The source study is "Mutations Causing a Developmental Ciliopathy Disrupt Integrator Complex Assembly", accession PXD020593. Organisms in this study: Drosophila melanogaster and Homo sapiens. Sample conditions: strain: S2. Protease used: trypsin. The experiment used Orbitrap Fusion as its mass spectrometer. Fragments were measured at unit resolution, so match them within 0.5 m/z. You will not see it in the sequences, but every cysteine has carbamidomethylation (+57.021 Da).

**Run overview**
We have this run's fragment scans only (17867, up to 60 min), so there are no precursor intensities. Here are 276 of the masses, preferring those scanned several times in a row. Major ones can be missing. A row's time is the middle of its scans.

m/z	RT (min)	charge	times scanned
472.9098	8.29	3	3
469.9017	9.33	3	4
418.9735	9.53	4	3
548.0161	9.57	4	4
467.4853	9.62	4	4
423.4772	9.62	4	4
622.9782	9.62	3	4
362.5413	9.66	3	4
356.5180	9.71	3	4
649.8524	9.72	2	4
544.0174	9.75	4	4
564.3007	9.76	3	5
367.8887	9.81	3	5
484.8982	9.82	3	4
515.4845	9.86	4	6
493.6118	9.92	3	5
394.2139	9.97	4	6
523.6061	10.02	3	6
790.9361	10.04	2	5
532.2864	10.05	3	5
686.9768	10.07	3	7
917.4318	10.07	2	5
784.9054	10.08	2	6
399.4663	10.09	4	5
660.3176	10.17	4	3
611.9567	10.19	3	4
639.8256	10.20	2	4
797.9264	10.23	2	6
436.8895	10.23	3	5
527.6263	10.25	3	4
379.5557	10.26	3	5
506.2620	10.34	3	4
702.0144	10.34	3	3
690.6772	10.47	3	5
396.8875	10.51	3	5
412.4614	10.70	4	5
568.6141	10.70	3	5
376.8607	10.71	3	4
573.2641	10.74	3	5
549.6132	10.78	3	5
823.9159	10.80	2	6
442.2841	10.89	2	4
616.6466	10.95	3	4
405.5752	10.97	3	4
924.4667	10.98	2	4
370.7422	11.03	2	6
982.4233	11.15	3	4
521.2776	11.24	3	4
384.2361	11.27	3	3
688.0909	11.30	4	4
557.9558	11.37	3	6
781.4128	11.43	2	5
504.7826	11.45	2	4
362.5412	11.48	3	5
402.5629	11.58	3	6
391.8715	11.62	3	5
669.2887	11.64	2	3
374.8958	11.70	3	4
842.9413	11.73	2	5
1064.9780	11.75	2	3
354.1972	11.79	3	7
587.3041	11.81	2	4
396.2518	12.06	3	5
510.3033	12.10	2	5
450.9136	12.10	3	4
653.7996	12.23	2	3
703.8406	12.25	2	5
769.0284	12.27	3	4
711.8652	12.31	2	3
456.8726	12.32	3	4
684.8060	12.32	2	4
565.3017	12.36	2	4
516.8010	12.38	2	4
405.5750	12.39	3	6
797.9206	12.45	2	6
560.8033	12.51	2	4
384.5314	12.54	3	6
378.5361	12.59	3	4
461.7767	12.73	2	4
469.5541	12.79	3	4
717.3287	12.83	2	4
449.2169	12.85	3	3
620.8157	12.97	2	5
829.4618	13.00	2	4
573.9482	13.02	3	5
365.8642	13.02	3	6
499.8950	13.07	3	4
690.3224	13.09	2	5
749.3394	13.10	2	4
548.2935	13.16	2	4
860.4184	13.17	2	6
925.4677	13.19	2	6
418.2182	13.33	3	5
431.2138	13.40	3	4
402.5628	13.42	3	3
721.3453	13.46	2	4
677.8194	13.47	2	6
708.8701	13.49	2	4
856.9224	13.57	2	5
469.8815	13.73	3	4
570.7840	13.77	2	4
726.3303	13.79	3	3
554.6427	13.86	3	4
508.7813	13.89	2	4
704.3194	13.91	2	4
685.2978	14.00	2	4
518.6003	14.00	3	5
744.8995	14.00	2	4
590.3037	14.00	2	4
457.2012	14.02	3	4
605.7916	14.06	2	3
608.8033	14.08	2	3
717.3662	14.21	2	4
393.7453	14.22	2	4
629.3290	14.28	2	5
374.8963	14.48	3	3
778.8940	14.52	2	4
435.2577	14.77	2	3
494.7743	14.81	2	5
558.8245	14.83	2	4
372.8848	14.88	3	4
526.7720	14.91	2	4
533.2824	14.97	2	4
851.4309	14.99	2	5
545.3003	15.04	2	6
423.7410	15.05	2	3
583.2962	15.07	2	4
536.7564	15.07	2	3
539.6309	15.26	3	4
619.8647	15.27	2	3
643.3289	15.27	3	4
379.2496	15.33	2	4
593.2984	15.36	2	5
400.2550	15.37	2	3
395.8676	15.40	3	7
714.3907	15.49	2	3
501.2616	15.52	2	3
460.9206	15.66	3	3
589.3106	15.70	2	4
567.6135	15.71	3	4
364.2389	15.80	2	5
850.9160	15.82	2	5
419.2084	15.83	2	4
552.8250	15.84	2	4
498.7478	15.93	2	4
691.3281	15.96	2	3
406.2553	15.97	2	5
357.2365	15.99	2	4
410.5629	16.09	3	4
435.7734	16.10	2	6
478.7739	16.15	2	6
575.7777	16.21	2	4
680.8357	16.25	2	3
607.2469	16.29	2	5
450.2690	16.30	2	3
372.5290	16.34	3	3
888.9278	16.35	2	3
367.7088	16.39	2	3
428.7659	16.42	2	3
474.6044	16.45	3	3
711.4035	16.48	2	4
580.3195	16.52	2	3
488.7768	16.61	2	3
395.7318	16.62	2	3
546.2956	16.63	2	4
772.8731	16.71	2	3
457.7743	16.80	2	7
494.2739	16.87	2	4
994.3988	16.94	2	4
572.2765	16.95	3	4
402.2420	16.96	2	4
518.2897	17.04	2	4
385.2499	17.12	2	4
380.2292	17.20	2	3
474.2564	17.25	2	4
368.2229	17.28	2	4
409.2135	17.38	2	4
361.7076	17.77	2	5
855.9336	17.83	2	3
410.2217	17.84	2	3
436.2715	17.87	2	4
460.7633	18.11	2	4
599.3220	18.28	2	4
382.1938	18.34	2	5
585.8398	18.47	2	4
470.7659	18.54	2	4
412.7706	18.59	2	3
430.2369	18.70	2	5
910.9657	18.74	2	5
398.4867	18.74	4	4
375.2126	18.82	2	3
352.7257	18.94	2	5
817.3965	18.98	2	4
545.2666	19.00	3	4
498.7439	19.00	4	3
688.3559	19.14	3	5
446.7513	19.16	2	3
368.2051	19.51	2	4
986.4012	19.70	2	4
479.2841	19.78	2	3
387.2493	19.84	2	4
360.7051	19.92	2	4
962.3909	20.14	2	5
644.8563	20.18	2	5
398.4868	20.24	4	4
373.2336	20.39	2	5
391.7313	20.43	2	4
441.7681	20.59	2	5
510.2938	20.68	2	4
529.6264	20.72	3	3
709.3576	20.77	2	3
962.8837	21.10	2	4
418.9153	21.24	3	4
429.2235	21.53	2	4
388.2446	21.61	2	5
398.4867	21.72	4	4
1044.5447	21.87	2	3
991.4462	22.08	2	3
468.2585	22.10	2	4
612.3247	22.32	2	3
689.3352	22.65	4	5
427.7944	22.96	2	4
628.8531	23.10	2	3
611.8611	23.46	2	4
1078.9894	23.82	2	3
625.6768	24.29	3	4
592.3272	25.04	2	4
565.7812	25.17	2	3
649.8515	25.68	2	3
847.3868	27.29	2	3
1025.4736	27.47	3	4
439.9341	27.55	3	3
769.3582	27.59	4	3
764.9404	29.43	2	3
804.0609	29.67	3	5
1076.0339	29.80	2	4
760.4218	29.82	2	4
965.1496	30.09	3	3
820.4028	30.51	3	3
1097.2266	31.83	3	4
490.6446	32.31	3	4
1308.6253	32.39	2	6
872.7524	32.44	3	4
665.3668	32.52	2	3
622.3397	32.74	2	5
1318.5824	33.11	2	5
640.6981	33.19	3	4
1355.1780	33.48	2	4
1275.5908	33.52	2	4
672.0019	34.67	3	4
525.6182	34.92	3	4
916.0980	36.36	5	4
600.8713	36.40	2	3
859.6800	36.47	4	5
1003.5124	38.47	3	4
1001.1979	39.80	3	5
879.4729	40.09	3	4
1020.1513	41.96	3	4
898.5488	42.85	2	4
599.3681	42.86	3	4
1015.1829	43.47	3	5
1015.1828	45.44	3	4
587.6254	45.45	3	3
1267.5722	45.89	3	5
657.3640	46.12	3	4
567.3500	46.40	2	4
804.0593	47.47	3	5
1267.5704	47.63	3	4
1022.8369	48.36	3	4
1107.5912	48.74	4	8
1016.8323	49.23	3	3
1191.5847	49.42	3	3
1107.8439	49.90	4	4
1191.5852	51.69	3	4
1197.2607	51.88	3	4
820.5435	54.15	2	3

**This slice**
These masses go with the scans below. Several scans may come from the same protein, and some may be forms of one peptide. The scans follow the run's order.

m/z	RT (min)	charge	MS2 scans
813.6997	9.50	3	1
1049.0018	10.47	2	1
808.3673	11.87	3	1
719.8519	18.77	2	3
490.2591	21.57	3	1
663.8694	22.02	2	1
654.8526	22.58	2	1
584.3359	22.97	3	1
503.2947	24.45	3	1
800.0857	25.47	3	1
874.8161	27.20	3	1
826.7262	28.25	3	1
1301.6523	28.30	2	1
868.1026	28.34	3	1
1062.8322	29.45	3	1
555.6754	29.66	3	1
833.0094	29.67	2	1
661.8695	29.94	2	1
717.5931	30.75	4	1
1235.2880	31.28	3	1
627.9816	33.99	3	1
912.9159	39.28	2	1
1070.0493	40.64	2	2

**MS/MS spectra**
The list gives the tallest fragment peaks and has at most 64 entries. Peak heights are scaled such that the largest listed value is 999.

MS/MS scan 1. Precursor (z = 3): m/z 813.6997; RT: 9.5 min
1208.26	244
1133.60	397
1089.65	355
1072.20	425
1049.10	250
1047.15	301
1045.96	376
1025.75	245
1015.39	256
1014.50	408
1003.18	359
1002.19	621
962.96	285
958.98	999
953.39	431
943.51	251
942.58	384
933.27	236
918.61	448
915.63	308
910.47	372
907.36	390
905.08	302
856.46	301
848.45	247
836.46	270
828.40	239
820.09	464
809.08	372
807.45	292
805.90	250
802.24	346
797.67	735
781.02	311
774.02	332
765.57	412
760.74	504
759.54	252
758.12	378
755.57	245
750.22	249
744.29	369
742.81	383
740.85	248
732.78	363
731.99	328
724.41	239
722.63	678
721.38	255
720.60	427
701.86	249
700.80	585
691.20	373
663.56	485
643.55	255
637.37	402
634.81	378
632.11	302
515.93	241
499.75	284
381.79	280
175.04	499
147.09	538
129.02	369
Assignment: SSSSSSSSSQQPGRPSM[Oxidation]PVDYHK
Conf.: 98%
Alternatives: none close
Source protein: Cyclin-T (CycT, O96433)
Marked peaks: 129.02 is y(1)-18 | 147.09 is y(1) | 175.04 is b(2) | 700.80 is y(12)(2+) | 724.41 is b(15)(2+) | 755.57 is y(13)-18(2+) or y(21)(3+) | 758.12 is y(6) | 828.40 is y(14)(2+) | 915.63 is y(16)(2+) | 958.98 is y(17)(2+) | 1045.96 is y(19)(2+) | 1089.65 is y(20)(2+) or y(9)

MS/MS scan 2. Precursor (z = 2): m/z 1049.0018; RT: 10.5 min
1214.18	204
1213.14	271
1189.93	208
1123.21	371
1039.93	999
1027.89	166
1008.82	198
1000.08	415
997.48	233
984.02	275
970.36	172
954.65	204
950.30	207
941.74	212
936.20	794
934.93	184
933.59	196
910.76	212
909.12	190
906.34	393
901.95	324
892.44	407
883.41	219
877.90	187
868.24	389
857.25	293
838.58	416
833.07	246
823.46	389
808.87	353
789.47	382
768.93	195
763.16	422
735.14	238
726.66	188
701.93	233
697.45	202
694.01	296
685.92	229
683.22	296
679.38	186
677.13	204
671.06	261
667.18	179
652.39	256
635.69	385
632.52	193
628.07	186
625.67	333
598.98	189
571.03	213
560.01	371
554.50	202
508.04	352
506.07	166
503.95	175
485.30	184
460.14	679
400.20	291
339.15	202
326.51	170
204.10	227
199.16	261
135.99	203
Assignment: LISQADQQNEHASNTPSTR
Conf.: 98%
Alternatives: none close
Source protein: DNA methyltransferase 1-associated protein 1 (DMAP1, Q7K3D8)
Marked peaks: 199.16 is a(2) | 460.14 is y(4) | 485.30 is a(5) | 868.24 is b(16)(2+) | 892.44 is y(16)(2+) | 936.20 is y(17)(2+) | 970.36 is y(9) | 1039.93 is precursor-18(2+)

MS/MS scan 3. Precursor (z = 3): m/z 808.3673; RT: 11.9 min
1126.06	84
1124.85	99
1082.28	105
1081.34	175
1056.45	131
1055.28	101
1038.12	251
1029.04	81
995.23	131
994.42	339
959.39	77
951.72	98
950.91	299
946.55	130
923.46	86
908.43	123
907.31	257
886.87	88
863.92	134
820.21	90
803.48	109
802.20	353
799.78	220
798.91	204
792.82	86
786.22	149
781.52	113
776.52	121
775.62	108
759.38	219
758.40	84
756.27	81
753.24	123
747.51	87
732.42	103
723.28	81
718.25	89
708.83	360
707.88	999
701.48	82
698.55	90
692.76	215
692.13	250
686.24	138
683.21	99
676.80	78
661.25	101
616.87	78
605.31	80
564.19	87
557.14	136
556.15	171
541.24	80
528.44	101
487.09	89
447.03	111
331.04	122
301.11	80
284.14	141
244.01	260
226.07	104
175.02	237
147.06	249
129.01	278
Compared with scan 1, the neutral mass is about 16.00 Da lighter. The peaks in common include scan 1's b(2), y(1) and y(6). Moved by the same mass, divided by the ion's charge: that scan's y(16)(2+) to 907.31, y(17)(2+) to 950.91, y(19)(2+) to 1038.12.
Assignment: SSSSSSSSSQQPGRPSMPVDYHK
Conf.: 99%
Alternatives: none close
Source protein: Cyclin-T (CycT, O96433)
Marked peaks: 129.01 is y(1)-18 | 147.06 is y(1) | 175.02 is b(2) | 244.01 is b(3)-18 | 284.14 is y(2) | 331.04 is b(4)-18 or y(5)(2+) | 447.03 is y(3) | 661.25 is y(5) | 756.27 is y(13)(2+) or a(9) | 758.40 is y(6) | 802.20 is precursor-18(3+) | 863.92 is y(15)(2+) | 907.31 is y(16)(2+) | 950.91 is y(17)(2+) | 959.39 is y(8)-17 | 994.42 is y(18)(2+) | 1038.12 is y(19)(2+) | 1056.45 is y(9)-17 | 1081.34 is y(20)(2+) | 1124.85 is y(21)(2+)

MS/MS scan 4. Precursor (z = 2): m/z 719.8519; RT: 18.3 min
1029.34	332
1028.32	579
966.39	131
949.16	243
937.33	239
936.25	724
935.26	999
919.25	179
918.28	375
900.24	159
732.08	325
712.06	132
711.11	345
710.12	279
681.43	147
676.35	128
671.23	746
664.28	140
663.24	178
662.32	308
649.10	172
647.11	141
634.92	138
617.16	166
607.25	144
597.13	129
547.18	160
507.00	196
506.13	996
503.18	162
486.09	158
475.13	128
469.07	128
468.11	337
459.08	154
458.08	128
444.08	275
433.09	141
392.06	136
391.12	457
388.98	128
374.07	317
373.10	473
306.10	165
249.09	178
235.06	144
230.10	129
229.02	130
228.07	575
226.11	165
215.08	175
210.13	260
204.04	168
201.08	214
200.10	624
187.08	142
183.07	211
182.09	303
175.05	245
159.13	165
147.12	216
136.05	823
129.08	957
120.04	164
Assignment: QVYIPQYNNN[Deamidated]GK
Conf.: 85%
Alternatives: QVYIPQYNN[Deamidated]NGK [10%]
Source protein: Metastasis-associated protein MTA3 (MTA1-like, A0A0B4KG70)
Marked peaks (top candidate): 129.08 is y(1)-18 | 136.05 is imm Y | 147.12 is y(1) | 187.08 is y(2)-17 | 200.10 is a(2) | 204.04 is y(2) | 210.13 is b(2)-18 | 228.07 is b(2) | 373.10 is b(3)-18 | 391.12 is b(3) | 392.06 is b(3) M+1 | 433.09 is y(4) | 468.11 is y(8)(2+) | 486.09 is b(4)-18 | 547.18 is y(5) | 710.12 is y(6) | 711.11 is precursor-18(2+) | 935.26 is y(8) | 936.25 is y(8) M+1

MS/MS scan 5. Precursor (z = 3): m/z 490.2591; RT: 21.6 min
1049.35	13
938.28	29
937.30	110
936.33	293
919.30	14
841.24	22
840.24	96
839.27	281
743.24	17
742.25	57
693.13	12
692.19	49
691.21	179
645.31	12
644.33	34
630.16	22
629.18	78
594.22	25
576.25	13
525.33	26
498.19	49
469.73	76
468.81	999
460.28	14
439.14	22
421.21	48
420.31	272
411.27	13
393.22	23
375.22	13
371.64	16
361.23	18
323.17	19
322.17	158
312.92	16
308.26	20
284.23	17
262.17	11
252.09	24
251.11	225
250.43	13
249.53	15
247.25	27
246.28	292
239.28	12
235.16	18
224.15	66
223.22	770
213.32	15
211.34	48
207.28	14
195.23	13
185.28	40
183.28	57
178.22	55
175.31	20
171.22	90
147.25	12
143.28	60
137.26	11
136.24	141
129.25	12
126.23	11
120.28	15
Assignment: MSILSPLPPTCPR
Conf.: 45%
Alternatives: none close
Source protein: Isoform 2 of Tetratricopeptide repeat protein 6 (TTC6, Q86TZ1-2, Homo sapiens), if the peptide is right
Marked peaks: 136.24 is y(2)(2+) | 223.22 is b(4)(2+) | 420.31 is b(8)(2+) | 468.81 is b(9)(2+) | 629.18 is b(6) | 742.25 is b(7) | 743.24 is b(7) M+1 | 839.27 is b(8) | 936.33 is b(9)

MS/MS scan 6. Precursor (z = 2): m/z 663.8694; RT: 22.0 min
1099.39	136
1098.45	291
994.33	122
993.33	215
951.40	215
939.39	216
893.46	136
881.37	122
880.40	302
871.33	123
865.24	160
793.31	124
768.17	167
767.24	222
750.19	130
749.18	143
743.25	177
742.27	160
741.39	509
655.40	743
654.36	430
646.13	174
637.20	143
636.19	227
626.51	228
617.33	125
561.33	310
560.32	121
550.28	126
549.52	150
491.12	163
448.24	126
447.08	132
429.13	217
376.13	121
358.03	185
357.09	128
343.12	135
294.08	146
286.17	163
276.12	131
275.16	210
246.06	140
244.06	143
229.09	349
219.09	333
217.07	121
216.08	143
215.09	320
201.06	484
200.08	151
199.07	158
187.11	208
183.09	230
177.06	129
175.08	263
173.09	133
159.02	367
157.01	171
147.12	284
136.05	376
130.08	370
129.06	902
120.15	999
Assignment: EVFALLYTDKK
Conf.: 99%
Alternatives: none close
Source protein: DNA methyltransferase 1-associated protein 1 (DMAP1, Q7K3D8)
Marked peaks: 120.15 is imm F | 129.06 is y(1)-18 | 136.05 is imm Y | 147.12 is y(1) | 201.06 is a(2) | 229.09 is b(2) | 275.16 is y(2) | 358.03 is b(3)-18 | 376.13 is b(3) | 429.13 is b(4)-18 | 447.08 is b(4) | 491.12 is y(4) | 560.32 is b(5) | 636.19 is y(5)-18 | 654.36 is y(5) | 767.24 is y(6) | 880.40 is y(7) | 881.37 is y(7) M+1 | 951.40 is y(8) | 1098.45 is y(9) | 1099.39 is y(9) M+1

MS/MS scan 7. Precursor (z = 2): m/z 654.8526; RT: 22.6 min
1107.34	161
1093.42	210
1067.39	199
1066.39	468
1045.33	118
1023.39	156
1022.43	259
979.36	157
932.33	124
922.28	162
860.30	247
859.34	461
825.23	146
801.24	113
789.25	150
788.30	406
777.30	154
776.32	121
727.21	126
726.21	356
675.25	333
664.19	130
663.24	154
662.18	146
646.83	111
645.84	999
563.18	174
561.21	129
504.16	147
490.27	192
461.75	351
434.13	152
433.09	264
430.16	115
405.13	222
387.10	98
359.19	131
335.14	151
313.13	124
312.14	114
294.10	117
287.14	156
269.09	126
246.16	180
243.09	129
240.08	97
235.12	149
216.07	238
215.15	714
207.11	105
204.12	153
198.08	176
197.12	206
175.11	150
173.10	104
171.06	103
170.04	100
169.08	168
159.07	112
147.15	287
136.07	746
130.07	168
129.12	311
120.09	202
Assignment: QSAYAINAMLVK
Conf.: 99%
Alternatives: none close
Source protein: Metastasis-associated protein MTA3 (MTA1-like, A0A0B4KG70)
Marked peaks: 129.12 is y(1)-18 | 136.07 is imm Y | 147.15 is y(1) | 246.16 is y(2) | 269.09 is b(3)-18 | 287.14 is b(3) | 359.19 is y(3) | 430.16 is y(8)(2+) | 433.09 is b(4)-17 | 490.27 is y(4) | 504.16 is b(5)-17 | 561.21 is y(5) | 645.84 is precursor-18(2+) | 675.25 is y(6) | 788.30 is y(7) | 789.25 is y(7) M+1 | 801.24 is b(8)-18 | 859.34 is y(8) | 860.30 is y(8) M+1 | 932.33 is b(9)-18 | 1022.43 is y(9) | 1023.39 is y(9) M+1 | 1045.33 is b(10)-18 | 1093.42 is y(10)

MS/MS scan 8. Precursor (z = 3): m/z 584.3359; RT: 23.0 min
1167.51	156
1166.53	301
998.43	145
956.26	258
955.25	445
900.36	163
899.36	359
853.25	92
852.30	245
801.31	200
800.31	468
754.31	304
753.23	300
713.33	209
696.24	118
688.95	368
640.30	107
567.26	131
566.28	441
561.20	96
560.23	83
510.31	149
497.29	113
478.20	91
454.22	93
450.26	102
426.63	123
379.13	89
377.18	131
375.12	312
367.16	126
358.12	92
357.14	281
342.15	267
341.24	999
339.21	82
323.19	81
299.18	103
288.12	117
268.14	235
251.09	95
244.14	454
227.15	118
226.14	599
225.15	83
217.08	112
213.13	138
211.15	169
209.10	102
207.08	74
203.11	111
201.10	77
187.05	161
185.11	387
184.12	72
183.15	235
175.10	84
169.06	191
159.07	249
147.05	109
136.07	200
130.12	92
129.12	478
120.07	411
Assignment: DKMPLPAVVSFPKPPK
Conf.: 99%
Alternatives: none close
Source protein: Metastasis-associated protein MTA3 (MTA1-like, A0A0B4KG70)
Marked peaks: 120.07 is imm F | 129.12 is y(1)-18 | 147.05 is y(1) | 226.14 is y(2)-18 or b(2)-18 | 244.14 is y(2) | 323.19 is y(3)-18 | 341.24 is y(3) | 375.12 is b(3) | 377.18 is b(7)(2+) | 426.63 is b(8)(2+) | 450.26 is y(8)(2+) | 566.28 is y(5) | 567.26 is y(5) M+1 | 640.30 is y(12)(2+) | 688.95 is y(13)(2+) | 696.24 is y(6)-17 | 713.33 is y(6) | 753.23 is b(7) | 754.31 is y(14)(2+) or b(14)(2+) | 800.31 is y(7) | 801.31 is y(7) M+1 | 852.30 is b(8) | 853.25 is b(8) M+1 | 899.36 is y(8) | 900.36 is y(8) M+1 | 998.43 is y(9) | 1166.53 is y(11) | 1167.51 is y(11) M+1

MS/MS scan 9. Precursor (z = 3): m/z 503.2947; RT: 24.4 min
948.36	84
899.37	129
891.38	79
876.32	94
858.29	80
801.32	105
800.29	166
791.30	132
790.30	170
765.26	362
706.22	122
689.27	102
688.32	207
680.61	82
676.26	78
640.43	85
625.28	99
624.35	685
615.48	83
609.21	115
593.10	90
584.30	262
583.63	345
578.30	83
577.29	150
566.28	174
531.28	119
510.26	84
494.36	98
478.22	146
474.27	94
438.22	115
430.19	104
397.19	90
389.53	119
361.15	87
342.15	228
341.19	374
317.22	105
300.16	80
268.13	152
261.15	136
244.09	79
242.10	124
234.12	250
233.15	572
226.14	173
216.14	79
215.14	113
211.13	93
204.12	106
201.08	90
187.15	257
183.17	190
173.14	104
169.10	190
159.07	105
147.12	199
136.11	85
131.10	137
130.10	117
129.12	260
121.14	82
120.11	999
Compared with scan 8, the neutral mass is about 243.12 Da lighter. The peaks in common include that scan's y(1), y(2), y(3), y(5) and y(12)(2+). Moved by the same mass: scan 8's b(7) to 510.26 (b(5) here).
Assignment: MPLPAVVSFPKPPK
Conf.: 99%
Alternatives: none close
Source protein: Metastasis-associated protein MTA3 (MTA1-like, A0A0B4KG70)
Marked peaks: 120.11 is imm F | 129.12 is y(1)-18 | 147.12 is y(1) | 201.08 is a(2) | 226.14 is y(2)-18 | 244.09 is y(2) | 341.19 is y(3) | 510.26 is b(5) | 566.28 is y(5) | 583.63 is y(11)(2+) | 624.35 is b(12)-18(2+) or b(12)-17(2+) | 640.43 is y(12)(2+)

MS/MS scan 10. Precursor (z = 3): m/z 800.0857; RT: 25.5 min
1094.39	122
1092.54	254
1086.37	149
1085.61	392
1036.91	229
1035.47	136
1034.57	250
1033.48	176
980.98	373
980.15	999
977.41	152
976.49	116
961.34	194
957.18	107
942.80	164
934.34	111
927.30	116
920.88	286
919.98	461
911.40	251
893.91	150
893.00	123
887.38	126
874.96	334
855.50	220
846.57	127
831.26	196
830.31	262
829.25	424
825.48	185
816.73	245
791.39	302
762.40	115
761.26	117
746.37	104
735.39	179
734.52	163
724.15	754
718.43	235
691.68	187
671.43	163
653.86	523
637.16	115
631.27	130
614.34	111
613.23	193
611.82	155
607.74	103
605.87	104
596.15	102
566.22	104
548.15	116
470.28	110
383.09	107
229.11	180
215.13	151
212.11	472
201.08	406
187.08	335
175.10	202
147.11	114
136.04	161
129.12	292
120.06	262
Assignment: DLPNPLVQLADKHQPALDEER
Conf.: 99%
Alternatives: none close
Source protein: a variant or close relative of Metastasis-associated protein MTA3 (MTA1-like, A0A0B4KG70)
Marked peaks: 175.10 is y(1) | 201.08 is a(2) | 229.11 is b(2) | 548.15 is y(4) | 611.82 is y(10)(2+) | 653.86 is y(17)(3+) | 724.15 is y(19)(3+) | 761.26 is y(13)(2+) | 829.25 is y(7) | 830.31 is y(7) M+1 | 874.96 is y(15)(2+) | 980.15 is y(17)(2+) | 1036.91 is y(18)(2+) | 1085.61 is y(19)(2+) | 1094.39 is y(9)

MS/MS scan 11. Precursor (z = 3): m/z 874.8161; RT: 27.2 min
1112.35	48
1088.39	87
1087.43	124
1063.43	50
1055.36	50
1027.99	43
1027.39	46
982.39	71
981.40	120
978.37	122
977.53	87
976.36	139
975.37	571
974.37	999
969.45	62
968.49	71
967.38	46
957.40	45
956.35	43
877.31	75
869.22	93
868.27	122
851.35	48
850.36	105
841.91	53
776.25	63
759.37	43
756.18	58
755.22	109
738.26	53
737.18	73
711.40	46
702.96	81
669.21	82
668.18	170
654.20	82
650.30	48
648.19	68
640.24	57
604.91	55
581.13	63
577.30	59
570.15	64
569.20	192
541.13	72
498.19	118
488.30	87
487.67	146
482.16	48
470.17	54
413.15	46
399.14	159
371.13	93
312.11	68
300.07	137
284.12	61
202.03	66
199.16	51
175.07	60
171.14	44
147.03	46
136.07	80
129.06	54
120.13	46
Assignment: SPDVVAVPADKELTIIPTQATSTIR
Conf.: 99%
Alternatives: none close
Source protein: Metastasis-associated protein MTA3 (MTA1-like, A0A0B4KG70)
Marked peaks: 175.07 is y(1) | 300.07 is b(3) | 371.13 is y(3)-18 or a(4) | 399.14 is b(4) | 487.67 is y(9)(2+) | 498.19 is b(5) | 569.20 is b(6) | 570.15 is b(6) M+1 | 577.30 is y(5) | 604.91 is b(12)(2+) | 648.19 is y(6) | 650.30 is b(7)-18 | 668.18 is b(7) | 669.21 is b(7) M+1 | 776.25 is y(7) | 877.31 is y(8) | 956.35 is y(9)-18 | 957.40 is y(9)-17 | 974.37 is y(9) | 975.37 is y(9) M+1 | 978.37 is y(18)(2+) | 1027.39 is y(19)(2+) | 1087.43 is y(10) | 1088.39 is y(10) M+1

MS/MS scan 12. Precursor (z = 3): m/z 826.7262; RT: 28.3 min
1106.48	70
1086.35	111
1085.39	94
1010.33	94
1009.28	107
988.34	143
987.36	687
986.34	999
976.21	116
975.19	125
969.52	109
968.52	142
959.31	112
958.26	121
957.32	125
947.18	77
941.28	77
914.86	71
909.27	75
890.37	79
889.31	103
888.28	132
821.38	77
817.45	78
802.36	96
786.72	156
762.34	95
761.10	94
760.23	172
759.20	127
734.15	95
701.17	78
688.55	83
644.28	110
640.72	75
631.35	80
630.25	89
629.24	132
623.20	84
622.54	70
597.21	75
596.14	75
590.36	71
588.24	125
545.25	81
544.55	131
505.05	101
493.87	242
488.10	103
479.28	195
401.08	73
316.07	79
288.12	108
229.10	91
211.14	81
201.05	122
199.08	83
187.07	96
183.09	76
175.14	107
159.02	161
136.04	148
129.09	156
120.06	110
Assignment: HEYSIEESMSSLVPSTGPVLCR
Conf.: 99%
Alternatives: none close
Source protein: Metastasis-associated protein MTA3 (MTA1-like, A0A0B4KG70)
Marked peaks: 136.04 is imm Y | 175.14 is y(1) | 316.07 is b(5)(2+) | 488.10 is b(8)(2+) | 493.87 is y(9)(2+) | 597.21 is b(10)(2+) | 640.72 is b(11)(2+) | 644.28 is y(5) | 701.17 is y(6) | 759.20 is b(6) | 802.36 is y(7) | 888.28 is b(7) | 957.32 is b(8)-18 or b(18)-18(2+) | 975.19 is b(8) | 986.34 is y(9) | 987.36 is y(9) M+1 | 1085.39 is y(10)

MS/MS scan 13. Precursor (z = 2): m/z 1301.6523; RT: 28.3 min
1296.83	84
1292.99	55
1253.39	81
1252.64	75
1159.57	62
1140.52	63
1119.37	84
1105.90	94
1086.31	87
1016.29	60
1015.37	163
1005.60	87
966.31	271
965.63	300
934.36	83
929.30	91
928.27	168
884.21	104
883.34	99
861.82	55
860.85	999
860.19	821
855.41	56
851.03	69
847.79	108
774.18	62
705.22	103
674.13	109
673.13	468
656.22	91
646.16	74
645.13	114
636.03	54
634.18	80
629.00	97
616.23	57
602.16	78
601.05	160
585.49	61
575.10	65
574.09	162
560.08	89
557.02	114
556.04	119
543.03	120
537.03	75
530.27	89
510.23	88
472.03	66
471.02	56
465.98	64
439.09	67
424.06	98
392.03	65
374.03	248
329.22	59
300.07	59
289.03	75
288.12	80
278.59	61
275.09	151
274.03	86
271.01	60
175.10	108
Assignment: DAICNVPLPPTQPLASPDDQVAQR
Conf.: 90%
Alternatives: none close
Source protein: RE70333p (cg1316, Q9VZE4)
Marked peaks: 175.10 is y(1) | 300.07 is b(3) | 374.03 is y(3) | 556.04 is b(5)-18 | 574.09 is b(5) | 575.10 is b(5) M+1 | 645.13 is a(6) | 656.22 is b(6)-17 | 673.13 is b(6) | 674.13 is b(6) M+1 | 855.41 is a(8) | 860.85 is y(16)(2+) | 883.34 is b(8) | 928.27 is y(8) | 929.30 is y(8) M+1 | 965.63 is y(18)(2+) | 1015.37 is y(9) | 1016.29 is y(9) M+1 | 1086.31 is y(10)

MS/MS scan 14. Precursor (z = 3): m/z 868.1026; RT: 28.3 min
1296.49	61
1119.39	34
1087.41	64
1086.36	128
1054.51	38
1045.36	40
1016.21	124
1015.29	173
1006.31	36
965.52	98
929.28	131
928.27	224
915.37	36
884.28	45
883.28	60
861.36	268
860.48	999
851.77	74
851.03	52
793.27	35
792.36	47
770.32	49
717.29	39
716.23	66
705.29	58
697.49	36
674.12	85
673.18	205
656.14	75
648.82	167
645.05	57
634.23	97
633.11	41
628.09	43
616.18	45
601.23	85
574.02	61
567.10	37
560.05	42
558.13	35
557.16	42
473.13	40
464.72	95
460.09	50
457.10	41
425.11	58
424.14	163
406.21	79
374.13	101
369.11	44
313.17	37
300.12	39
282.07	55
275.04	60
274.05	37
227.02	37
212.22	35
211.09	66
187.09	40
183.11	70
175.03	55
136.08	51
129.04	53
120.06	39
Same neutral mass as scan 13, at another charge and at about the same time. Recurring here: that scan's b(8), y(1), y(3), y(8), y(9), y(10), y(16)(2+) and y(18)(2+).
Assignment: DAICNVPLPPTQPLASPDDQVAQR
Conf.: 99%
Alternatives: none close
Source protein: RE70333p (cg1316, Q9VZE4)
Marked peaks: 175.03 is y(1) | 282.07 is b(3)-18 | 300.12 is b(3) | 374.13 is y(3) | 460.09 is b(4) | 464.72 is y(8)(2+) | 473.13 is y(4) | 574.02 is b(5) | 601.23 is y(5) | 648.82 is y(12)(2+) | 656.14 is b(6)-17 | 673.18 is b(6) | 674.12 is b(6) M+1 | 716.23 is y(6) | 717.29 is y(6) M+1 | 770.32 is b(7) | 860.48 is y(16)(2+) | 883.28 is b(8) | 928.27 is y(8) | 929.28 is y(8) M+1 | 965.52 is y(18)(2+) | 1015.29 is y(9) | 1016.21 is y(9) M+1 | 1086.36 is y(10) | 1087.41 is y(10) M+1 | 1296.49 is y(12)

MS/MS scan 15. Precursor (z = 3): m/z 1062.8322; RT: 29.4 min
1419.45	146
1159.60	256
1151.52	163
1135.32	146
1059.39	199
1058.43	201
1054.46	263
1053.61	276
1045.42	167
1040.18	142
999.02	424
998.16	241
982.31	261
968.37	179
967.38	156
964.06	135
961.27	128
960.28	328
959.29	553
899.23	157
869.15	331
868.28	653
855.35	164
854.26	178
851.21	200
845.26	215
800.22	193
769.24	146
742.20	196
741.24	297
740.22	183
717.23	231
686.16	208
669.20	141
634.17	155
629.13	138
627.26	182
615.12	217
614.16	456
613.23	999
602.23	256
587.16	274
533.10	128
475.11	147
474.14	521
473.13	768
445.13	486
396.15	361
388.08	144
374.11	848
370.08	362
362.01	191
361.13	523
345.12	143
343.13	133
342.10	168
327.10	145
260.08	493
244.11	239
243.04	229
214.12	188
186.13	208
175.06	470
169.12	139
Assignment: MQNVPVAQPSCLEVN[Deamidated]VSNCVNQDQLWR
Conf.: 35%
Alternatives: MQNVPVAQPSCLEVNVSNCVNQDQLWR picked at isotope +1 [30%]; MQNVPVAQ[Deamidated]PSCLEVNVSNCVNQDQLWR [20%]
Source protein: RE70333p (cg1316, Q9VZE4)
Marked peaks (top candidate): 175.06 is y(1) | 243.04 is b(2)-17 | 260.08 is b(2) | 361.13 is y(2) | 374.11 is b(3) | 445.13 is a(4) | 473.13 is b(4) | 602.23 is y(4) | 669.20 is b(6) | 717.23 is y(5) | 740.22 is b(7) | 845.26 is y(6) | 868.28 is b(8) | 869.15 is b(8) M+1 | 959.29 is y(7) | 960.28 is y(7) M+1 | 1058.43 is y(8) | 1419.45 is y(11)

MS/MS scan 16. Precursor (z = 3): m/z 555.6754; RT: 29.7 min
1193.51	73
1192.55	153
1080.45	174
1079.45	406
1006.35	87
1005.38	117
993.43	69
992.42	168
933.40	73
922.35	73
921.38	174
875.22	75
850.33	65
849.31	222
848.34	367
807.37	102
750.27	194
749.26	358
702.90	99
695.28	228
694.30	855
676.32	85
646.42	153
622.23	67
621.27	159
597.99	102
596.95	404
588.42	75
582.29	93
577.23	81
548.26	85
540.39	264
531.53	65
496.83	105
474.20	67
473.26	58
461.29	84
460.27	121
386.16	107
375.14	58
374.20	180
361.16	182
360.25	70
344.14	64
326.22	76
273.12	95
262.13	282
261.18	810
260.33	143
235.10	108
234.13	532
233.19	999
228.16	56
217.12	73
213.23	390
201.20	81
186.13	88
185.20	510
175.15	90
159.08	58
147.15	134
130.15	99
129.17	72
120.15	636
Assignment: LFIVLSANLPHSILK
Conf.: 99%
Alternatives: none close
Source protein: RE70333p (cg1316, Q9VZE4)
Marked peaks: 120.15 is imm F | 261.18 is b(2) | 374.20 is b(3) | 375.14 is b(3) M+1 | 460.27 is y(4) | 473.26 is b(4) | 496.83 is y(9)(2+) | 540.39 is y(10)(2+) | 596.95 is y(11)(2+) | 646.42 is y(12)(2+) | 676.32 is y(6)-18 | 694.30 is y(6) | 695.28 is y(6) M+1 | 702.90 is y(13)(2+) | 807.37 is y(7) | 921.38 is y(8) | 922.35 is y(8) M+1 | 992.42 is y(9) | 993.43 is y(9) M+1 | 1079.45 is y(10) | 1080.45 is y(10) M+1 | 1192.55 is y(11) | 1193.51 is y(11) M+1

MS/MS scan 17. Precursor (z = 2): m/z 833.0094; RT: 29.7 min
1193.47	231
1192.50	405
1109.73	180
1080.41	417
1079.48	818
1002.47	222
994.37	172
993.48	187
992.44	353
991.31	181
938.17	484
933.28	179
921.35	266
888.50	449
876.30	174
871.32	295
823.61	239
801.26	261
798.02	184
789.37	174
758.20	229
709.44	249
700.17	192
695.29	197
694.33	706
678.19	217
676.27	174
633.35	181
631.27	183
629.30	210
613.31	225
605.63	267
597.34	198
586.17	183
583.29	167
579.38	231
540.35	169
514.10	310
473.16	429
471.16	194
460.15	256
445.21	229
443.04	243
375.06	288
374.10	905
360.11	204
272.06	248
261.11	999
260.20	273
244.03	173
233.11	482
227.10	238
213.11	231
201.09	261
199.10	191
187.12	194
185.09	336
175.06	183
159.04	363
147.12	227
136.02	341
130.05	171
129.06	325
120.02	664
Same neutral mass as scan 16, in a different charge state and at about the same time. Shared peaks include that scan's b(4), y(4), y(6), y(8), y(9), y(10), y(10)(2+) and y(11).
Assignment: LFIVLSANLPHSILK
Conf.: 99%
Alternatives: none close
Source protein: RE70333p (cg1316, Q9VZE4)
Marked peaks: 120.02 is imm F | 129.06 is y(1)-18 | 147.12 is y(1) | 233.11 is a(2) | 260.20 is y(2) | 261.11 is b(2) | 374.10 is b(3) | 375.06 is b(3) M+1 | 445.21 is a(4) | 460.15 is y(4) | 473.16 is b(4) | 540.35 is y(10)(2+) | 586.17 is b(5) | 597.34 is y(5) | 676.27 is y(6)-18 | 694.33 is y(6) | 695.29 is y(6) M+1 | 789.37 is y(7)-18 | 921.35 is y(8) | 992.44 is y(9) | 993.48 is y(9) M+1 | 1079.48 is y(10) | 1080.41 is y(10) M+1 | 1192.50 is y(11) | 1193.47 is y(11) M+1

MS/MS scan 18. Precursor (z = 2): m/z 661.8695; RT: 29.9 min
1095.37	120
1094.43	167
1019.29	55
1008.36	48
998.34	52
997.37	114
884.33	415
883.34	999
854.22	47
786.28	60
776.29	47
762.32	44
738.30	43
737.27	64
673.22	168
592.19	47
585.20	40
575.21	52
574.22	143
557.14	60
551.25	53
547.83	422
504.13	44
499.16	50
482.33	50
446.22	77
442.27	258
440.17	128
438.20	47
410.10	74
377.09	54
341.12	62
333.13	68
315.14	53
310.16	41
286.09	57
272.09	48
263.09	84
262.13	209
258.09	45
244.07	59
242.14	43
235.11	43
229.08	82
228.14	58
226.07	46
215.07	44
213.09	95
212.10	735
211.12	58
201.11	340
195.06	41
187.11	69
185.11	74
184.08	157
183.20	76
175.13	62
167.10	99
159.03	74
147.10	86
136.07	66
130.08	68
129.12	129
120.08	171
Relative to scan 10, the neutral mass is about 1075.51 Da lighter. The peaks in common include scan 10's b(2). Moved by the same mass, divided by the ion's charge: that scan's y(17)(2+) to 442.27 (y(8)(2+) here), y(19)(2+) to 547.83 (y(10)(2+) here).
Assignment: DLPNPLVQLADK
Conf.: 99%
Alternatives: none close
Source protein: Metastasis-associated protein MTA3 (MTA1-like, A0A0B4KG70)
Marked peaks: 129.12 is y(1)-18 | 147.10 is y(1) | 201.11 is a(2) | 211.12 is b(2)-18 | 229.08 is b(2) | 244.07 is y(2)-18 | 262.13 is y(2) | 315.14 is y(3)-18 | 333.13 is y(3) | 440.17 is b(4) | 442.27 is y(8)(2+) | 446.22 is y(4) | 547.83 is y(10)(2+) | 557.14 is y(5)-17 | 574.22 is y(5) | 575.21 is y(5) M+1 | 673.22 is y(6) | 786.28 is y(7) | 883.34 is y(8) | 884.33 is y(8) M+1 | 997.37 is y(9) | 998.34 is y(9) M+1 | 1094.43 is y(10) | 1095.37 is y(10) M+1

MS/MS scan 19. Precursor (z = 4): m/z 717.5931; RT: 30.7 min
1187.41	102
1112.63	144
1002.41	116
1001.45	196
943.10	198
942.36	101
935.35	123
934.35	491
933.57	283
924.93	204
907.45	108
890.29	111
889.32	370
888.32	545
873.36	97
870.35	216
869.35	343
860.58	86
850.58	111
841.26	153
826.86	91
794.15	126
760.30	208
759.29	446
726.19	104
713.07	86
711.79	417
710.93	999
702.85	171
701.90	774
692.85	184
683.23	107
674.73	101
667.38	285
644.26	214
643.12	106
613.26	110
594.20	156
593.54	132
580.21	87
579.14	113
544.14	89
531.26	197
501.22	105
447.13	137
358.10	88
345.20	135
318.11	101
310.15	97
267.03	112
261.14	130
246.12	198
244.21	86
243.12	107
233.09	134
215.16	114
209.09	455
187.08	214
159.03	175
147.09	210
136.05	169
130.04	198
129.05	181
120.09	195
Assignment: AHTEEDFREAFSPYGEIEDIWVVK
Conf.: 99%
Alternatives: none close
Source protein: RE70333p (cg1316, Q9VZE4)
Marked peaks: 120.09 is imm F | 129.05 is y(1)-18 | 130.04 is y(1)-17 | 136.05 is imm Y | 147.09 is y(1) | 159.03 is imm W | 209.09 is b(2) | 246.12 is y(2) | 310.15 is b(3) | 345.20 is y(3) | 531.26 is y(4) | 594.20 is y(10)(2+) or b(10)(2+) | 644.26 is y(5) | 667.38 is b(11)(2+) | 683.23 is b(6) | 701.90 is b(12)-18(2+) | 710.93 is b(12)(2+) | 713.07 is precursor-18(4+) | 759.29 is y(6) or b(13)(2+) | 841.26 is y(14)(2+) or b(14)(2+) | 869.35 is b(15)(2+) | 888.32 is y(7) | 889.32 is y(7) M+1 | 924.93 is b(16)-18(2+) | 934.35 is b(16)(2+) | 1001.45 is y(8) | 1002.41 is y(8) M+1 | 1112.63 is b(19)(2+) | 1187.41 is y(10)

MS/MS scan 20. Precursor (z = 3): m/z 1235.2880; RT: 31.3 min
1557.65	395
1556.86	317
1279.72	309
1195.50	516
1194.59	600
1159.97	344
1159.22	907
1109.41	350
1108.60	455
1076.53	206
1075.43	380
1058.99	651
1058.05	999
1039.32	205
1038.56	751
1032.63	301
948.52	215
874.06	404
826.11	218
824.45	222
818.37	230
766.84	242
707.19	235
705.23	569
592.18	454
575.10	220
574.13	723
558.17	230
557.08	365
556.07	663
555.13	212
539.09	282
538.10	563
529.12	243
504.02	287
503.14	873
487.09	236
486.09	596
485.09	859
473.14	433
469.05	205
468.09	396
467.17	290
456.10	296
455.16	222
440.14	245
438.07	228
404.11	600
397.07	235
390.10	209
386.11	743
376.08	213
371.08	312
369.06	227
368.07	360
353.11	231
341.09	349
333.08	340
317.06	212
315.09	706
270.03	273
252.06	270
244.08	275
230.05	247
Assignment: SSSAASTPTATLAGLATTPTAVVDLNDDEKISDLTNR
Conf.: 90%
Alternatives: none close
Source protein: Metastasis-associated protein MTA3 (MTA1-like, A0A0B4KG70)
Marked peaks: 244.08 is b(3)-18 | 252.06 is y(4)(2+) | 333.08 is b(4) | 353.11 is y(6)(2+) | 376.08 is a(5) | 386.11 is b(5)-18 | 390.10 is y(3) | 404.11 is b(5) | 473.14 is b(6)-18 | 503.14 is y(4) | 504.02 is y(4) M+1 | 574.13 is b(7)-18 | 575.10 is b(7)-18 M+1 | 592.18 is b(7) | 705.23 is y(6) | 766.84 is y(13)(2+) | 818.37 is y(7) | 824.45 is y(14)(2+) | 874.06 is y(15)(2+) | 948.52 is y(27)(3+) | 1058.05 is y(19)(2+) | 1075.43 is b(12) or y(9) | 1108.60 is y(20)(2+) | 1159.22 is y(21)(2+) | 1194.59 is y(22)(2+) | 1279.72 is y(24)(2+) | 1556.86 is y(30)(2+)

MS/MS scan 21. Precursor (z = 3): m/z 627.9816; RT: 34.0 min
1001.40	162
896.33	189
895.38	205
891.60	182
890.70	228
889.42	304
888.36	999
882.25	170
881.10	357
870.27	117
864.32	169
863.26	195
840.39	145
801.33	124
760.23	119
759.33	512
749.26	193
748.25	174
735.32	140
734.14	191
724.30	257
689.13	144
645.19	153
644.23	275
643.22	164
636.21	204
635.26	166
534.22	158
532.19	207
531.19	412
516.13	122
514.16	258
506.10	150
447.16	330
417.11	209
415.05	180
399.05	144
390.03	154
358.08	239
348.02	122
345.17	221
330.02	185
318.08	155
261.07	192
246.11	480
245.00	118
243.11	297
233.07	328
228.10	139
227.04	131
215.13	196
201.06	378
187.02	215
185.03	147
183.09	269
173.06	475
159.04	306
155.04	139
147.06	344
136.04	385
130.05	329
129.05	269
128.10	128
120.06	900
Against scan 19, this peptide measures about 985.42 Da lighter. Recurring here: scan 19's y(1), y(2), y(3), y(4), y(5), y(7) and y(8).
Assignment: EAFSPYGEIEDIWVVK
Conf.: 99%
Alternatives: none close
Source protein: RE70333p (cg1316, Q9VZE4)
Marked peaks: 120.06 is imm F | 136.04 is imm Y | 147.06 is y(1) | 159.04 is imm W | 173.06 is a(2) or y(3)(2+) | 201.06 is b(2) | 228.10 is y(2)-18 | 246.11 is y(2) | 330.02 is b(3)-18 | 345.17 is y(3) | 348.02 is b(3) | 417.11 is b(4)-18 | 514.16 is b(5)-18 or y(4)-17 | 531.19 is y(4) | 644.23 is y(5) | 645.19 is y(5) M+1 | 724.30 is y(12)(2+) | 759.33 is y(6) | 760.23 is y(6) M+1 | 863.26 is b(8)-18 | 888.36 is y(7) | 889.42 is y(7) M+1 | 1001.40 is y(8)

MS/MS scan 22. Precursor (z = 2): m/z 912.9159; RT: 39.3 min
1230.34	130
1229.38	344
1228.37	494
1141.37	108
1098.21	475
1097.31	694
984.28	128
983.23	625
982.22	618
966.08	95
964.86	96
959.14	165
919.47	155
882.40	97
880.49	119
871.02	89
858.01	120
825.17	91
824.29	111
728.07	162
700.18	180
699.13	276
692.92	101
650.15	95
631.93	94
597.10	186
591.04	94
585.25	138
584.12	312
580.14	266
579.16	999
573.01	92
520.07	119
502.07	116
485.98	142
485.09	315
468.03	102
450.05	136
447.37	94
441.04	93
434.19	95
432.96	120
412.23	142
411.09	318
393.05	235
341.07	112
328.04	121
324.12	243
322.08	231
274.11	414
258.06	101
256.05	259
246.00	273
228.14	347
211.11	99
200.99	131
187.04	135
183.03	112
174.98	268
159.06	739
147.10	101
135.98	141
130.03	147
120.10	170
Assignment: [Gln->pyro-Glu]-QVISWMDAPDDVYFR
Conf.: 99%
Alternatives: none close
Source protein: Metastasis-associated protein MTA3 (MTA1-like, A0A0B4KG70)
Marked peaks: 135.98 is imm Y | 159.06 is imm W | 174.98 is y(1) | 183.03 is a(2) | 211.11 is b(2) | 322.08 is y(2) | 324.12 is b(3) | 393.05 is b(4)-18 | 411.09 is b(4) | 468.03 is y(3)-17 | 485.09 is y(3) | 579.16 is b(5)-18 | 584.12 is y(4) | 585.25 is y(4) M+1 | 597.10 is b(5) | 699.13 is y(5) | 728.07 is b(6) | 982.22 is y(8) | 1097.31 is y(9) | 1098.21 is y(9) M+1 | 1228.37 is y(10) | 1229.38 is y(10) M+1

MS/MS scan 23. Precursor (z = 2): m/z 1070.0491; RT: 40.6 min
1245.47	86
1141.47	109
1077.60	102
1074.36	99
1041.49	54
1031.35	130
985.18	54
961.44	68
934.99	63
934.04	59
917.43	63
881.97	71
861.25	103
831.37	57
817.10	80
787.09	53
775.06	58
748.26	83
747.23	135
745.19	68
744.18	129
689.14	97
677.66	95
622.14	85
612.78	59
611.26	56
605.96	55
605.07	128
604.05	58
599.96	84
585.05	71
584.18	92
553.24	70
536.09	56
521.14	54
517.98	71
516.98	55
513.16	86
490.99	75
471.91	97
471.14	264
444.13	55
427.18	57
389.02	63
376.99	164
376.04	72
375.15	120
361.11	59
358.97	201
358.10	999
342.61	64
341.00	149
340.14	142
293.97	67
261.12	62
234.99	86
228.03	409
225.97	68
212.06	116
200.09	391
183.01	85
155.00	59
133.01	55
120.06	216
Assignment: NIFSCWSGLIDVYLLPNK
Conf.: 99%
Alternatives: none close
Source protein: RE70333p (cg1316, Q9VZE4)
Marked peaks: 120.06 is imm F | 200.09 is a(2) | 228.03 is b(2) | 261.12 is y(2) | 340.14 is y(3)-18 | 341.00 is y(3)-17 | 358.10 is y(3) | 358.97 is y(3) M+1 | 375.15 is b(3) | 444.13 is b(4)-18 | 471.14 is y(4) | 584.18 is y(5) | 604.05 is b(5)-18 | 605.07 is b(5)-17 | 605.96 is b(5)-17 M+1 | 622.14 is b(5) | 747.23 is y(6) | 748.26 is y(6) M+1 | 961.44 is y(8) | 1074.36 is y(9)

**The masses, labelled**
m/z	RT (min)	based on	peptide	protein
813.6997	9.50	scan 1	SSSSSSSSSQQPGRPSM[Oxidation]PVDYHK	CycT
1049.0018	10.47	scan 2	LISQADQQNEHASNTPSTR	DMAP1
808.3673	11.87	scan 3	SSSSSSSSSQQPGRPSMPVDYHK	CycT
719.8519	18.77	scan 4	QVYIPQYNNN[Deamidated]GK (site uncertain)	MTA1-like
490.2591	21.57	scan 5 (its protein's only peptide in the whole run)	MSILSPLPPTCPR (only a guess)	TTC6, if the peptide is right (rests on one peptide)
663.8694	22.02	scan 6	EVFALLYTDKK	DMAP1
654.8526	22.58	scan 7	QSAYAINAMLVK	MTA1-like
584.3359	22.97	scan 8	DKMPLPAVVSFPKPPK	MTA1-like
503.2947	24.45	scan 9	MPLPAVVSFPKPPK	MTA1-like
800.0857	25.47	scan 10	DLPNPLVQLADKHQPALDEER	a variant or close relative of MTA1-like
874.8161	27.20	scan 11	SPDVVAVPADKELTIIPTQATSTIR	MTA1-like
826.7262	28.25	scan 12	HEYSIEESMSSLVPSTGPVLCR	MTA1-like
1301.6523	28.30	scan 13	DAICNVPLPPTQPLASPDDQVAQR	RE70333p (Q9VZE4)
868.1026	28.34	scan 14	DAICNVPLPPTQPLASPDDQVAQR	RE70333p (Q9VZE4)
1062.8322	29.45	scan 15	MQNVPVAQPSCLEVN[Deamidated]VSNCVNQDQLWR (modification uncertain)	RE70333p (Q9VZE4)
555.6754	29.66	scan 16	LFIVLSANLPHSILK	RE70333p (Q9VZE4)
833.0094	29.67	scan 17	LFIVLSANLPHSILK	RE70333p (Q9VZE4)
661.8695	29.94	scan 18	DLPNPLVQLADK	MTA1-like
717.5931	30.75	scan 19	AHTEEDFREAFSPYGEIEDIWVVK	RE70333p (Q9VZE4)
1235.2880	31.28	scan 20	SSSAASTPTATLAGLATTPTAVVDLNDDEKISDLTNR	MTA1-like
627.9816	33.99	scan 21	EAFSPYGEIEDIWVVK	RE70333p (Q9VZE4)
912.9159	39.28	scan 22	[Gln->pyro-Glu]-QVISWMDAPDDVYFR	MTA1-like
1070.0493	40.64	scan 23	NIFSCWSGLIDVYLLPNK	RE70333p (Q9VZE4)

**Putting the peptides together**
- Scans 2 and 6: 2 peptides of DNA methyltransferase 1-associated protein 1 (DMAP1, Q7K3D8). These scans cover residues 48-58 and 268-286 of its 433 residues.
- Scans 4, 7, 8, 9, 10, 11, 12, 18, 20 and 22: 10 peptides of Metastasis-associated protein MTA3 (MTA1-like, A0A0B4KG70) or of its close relatives.
- Scans 13, 14, 15, 16, 17, 19, 21 and 23: 6 peptides of RE70333p (cg1316, Q9VZE4). These scans cover residues 37-60, 258-284 and 360-416 of its 470 residues.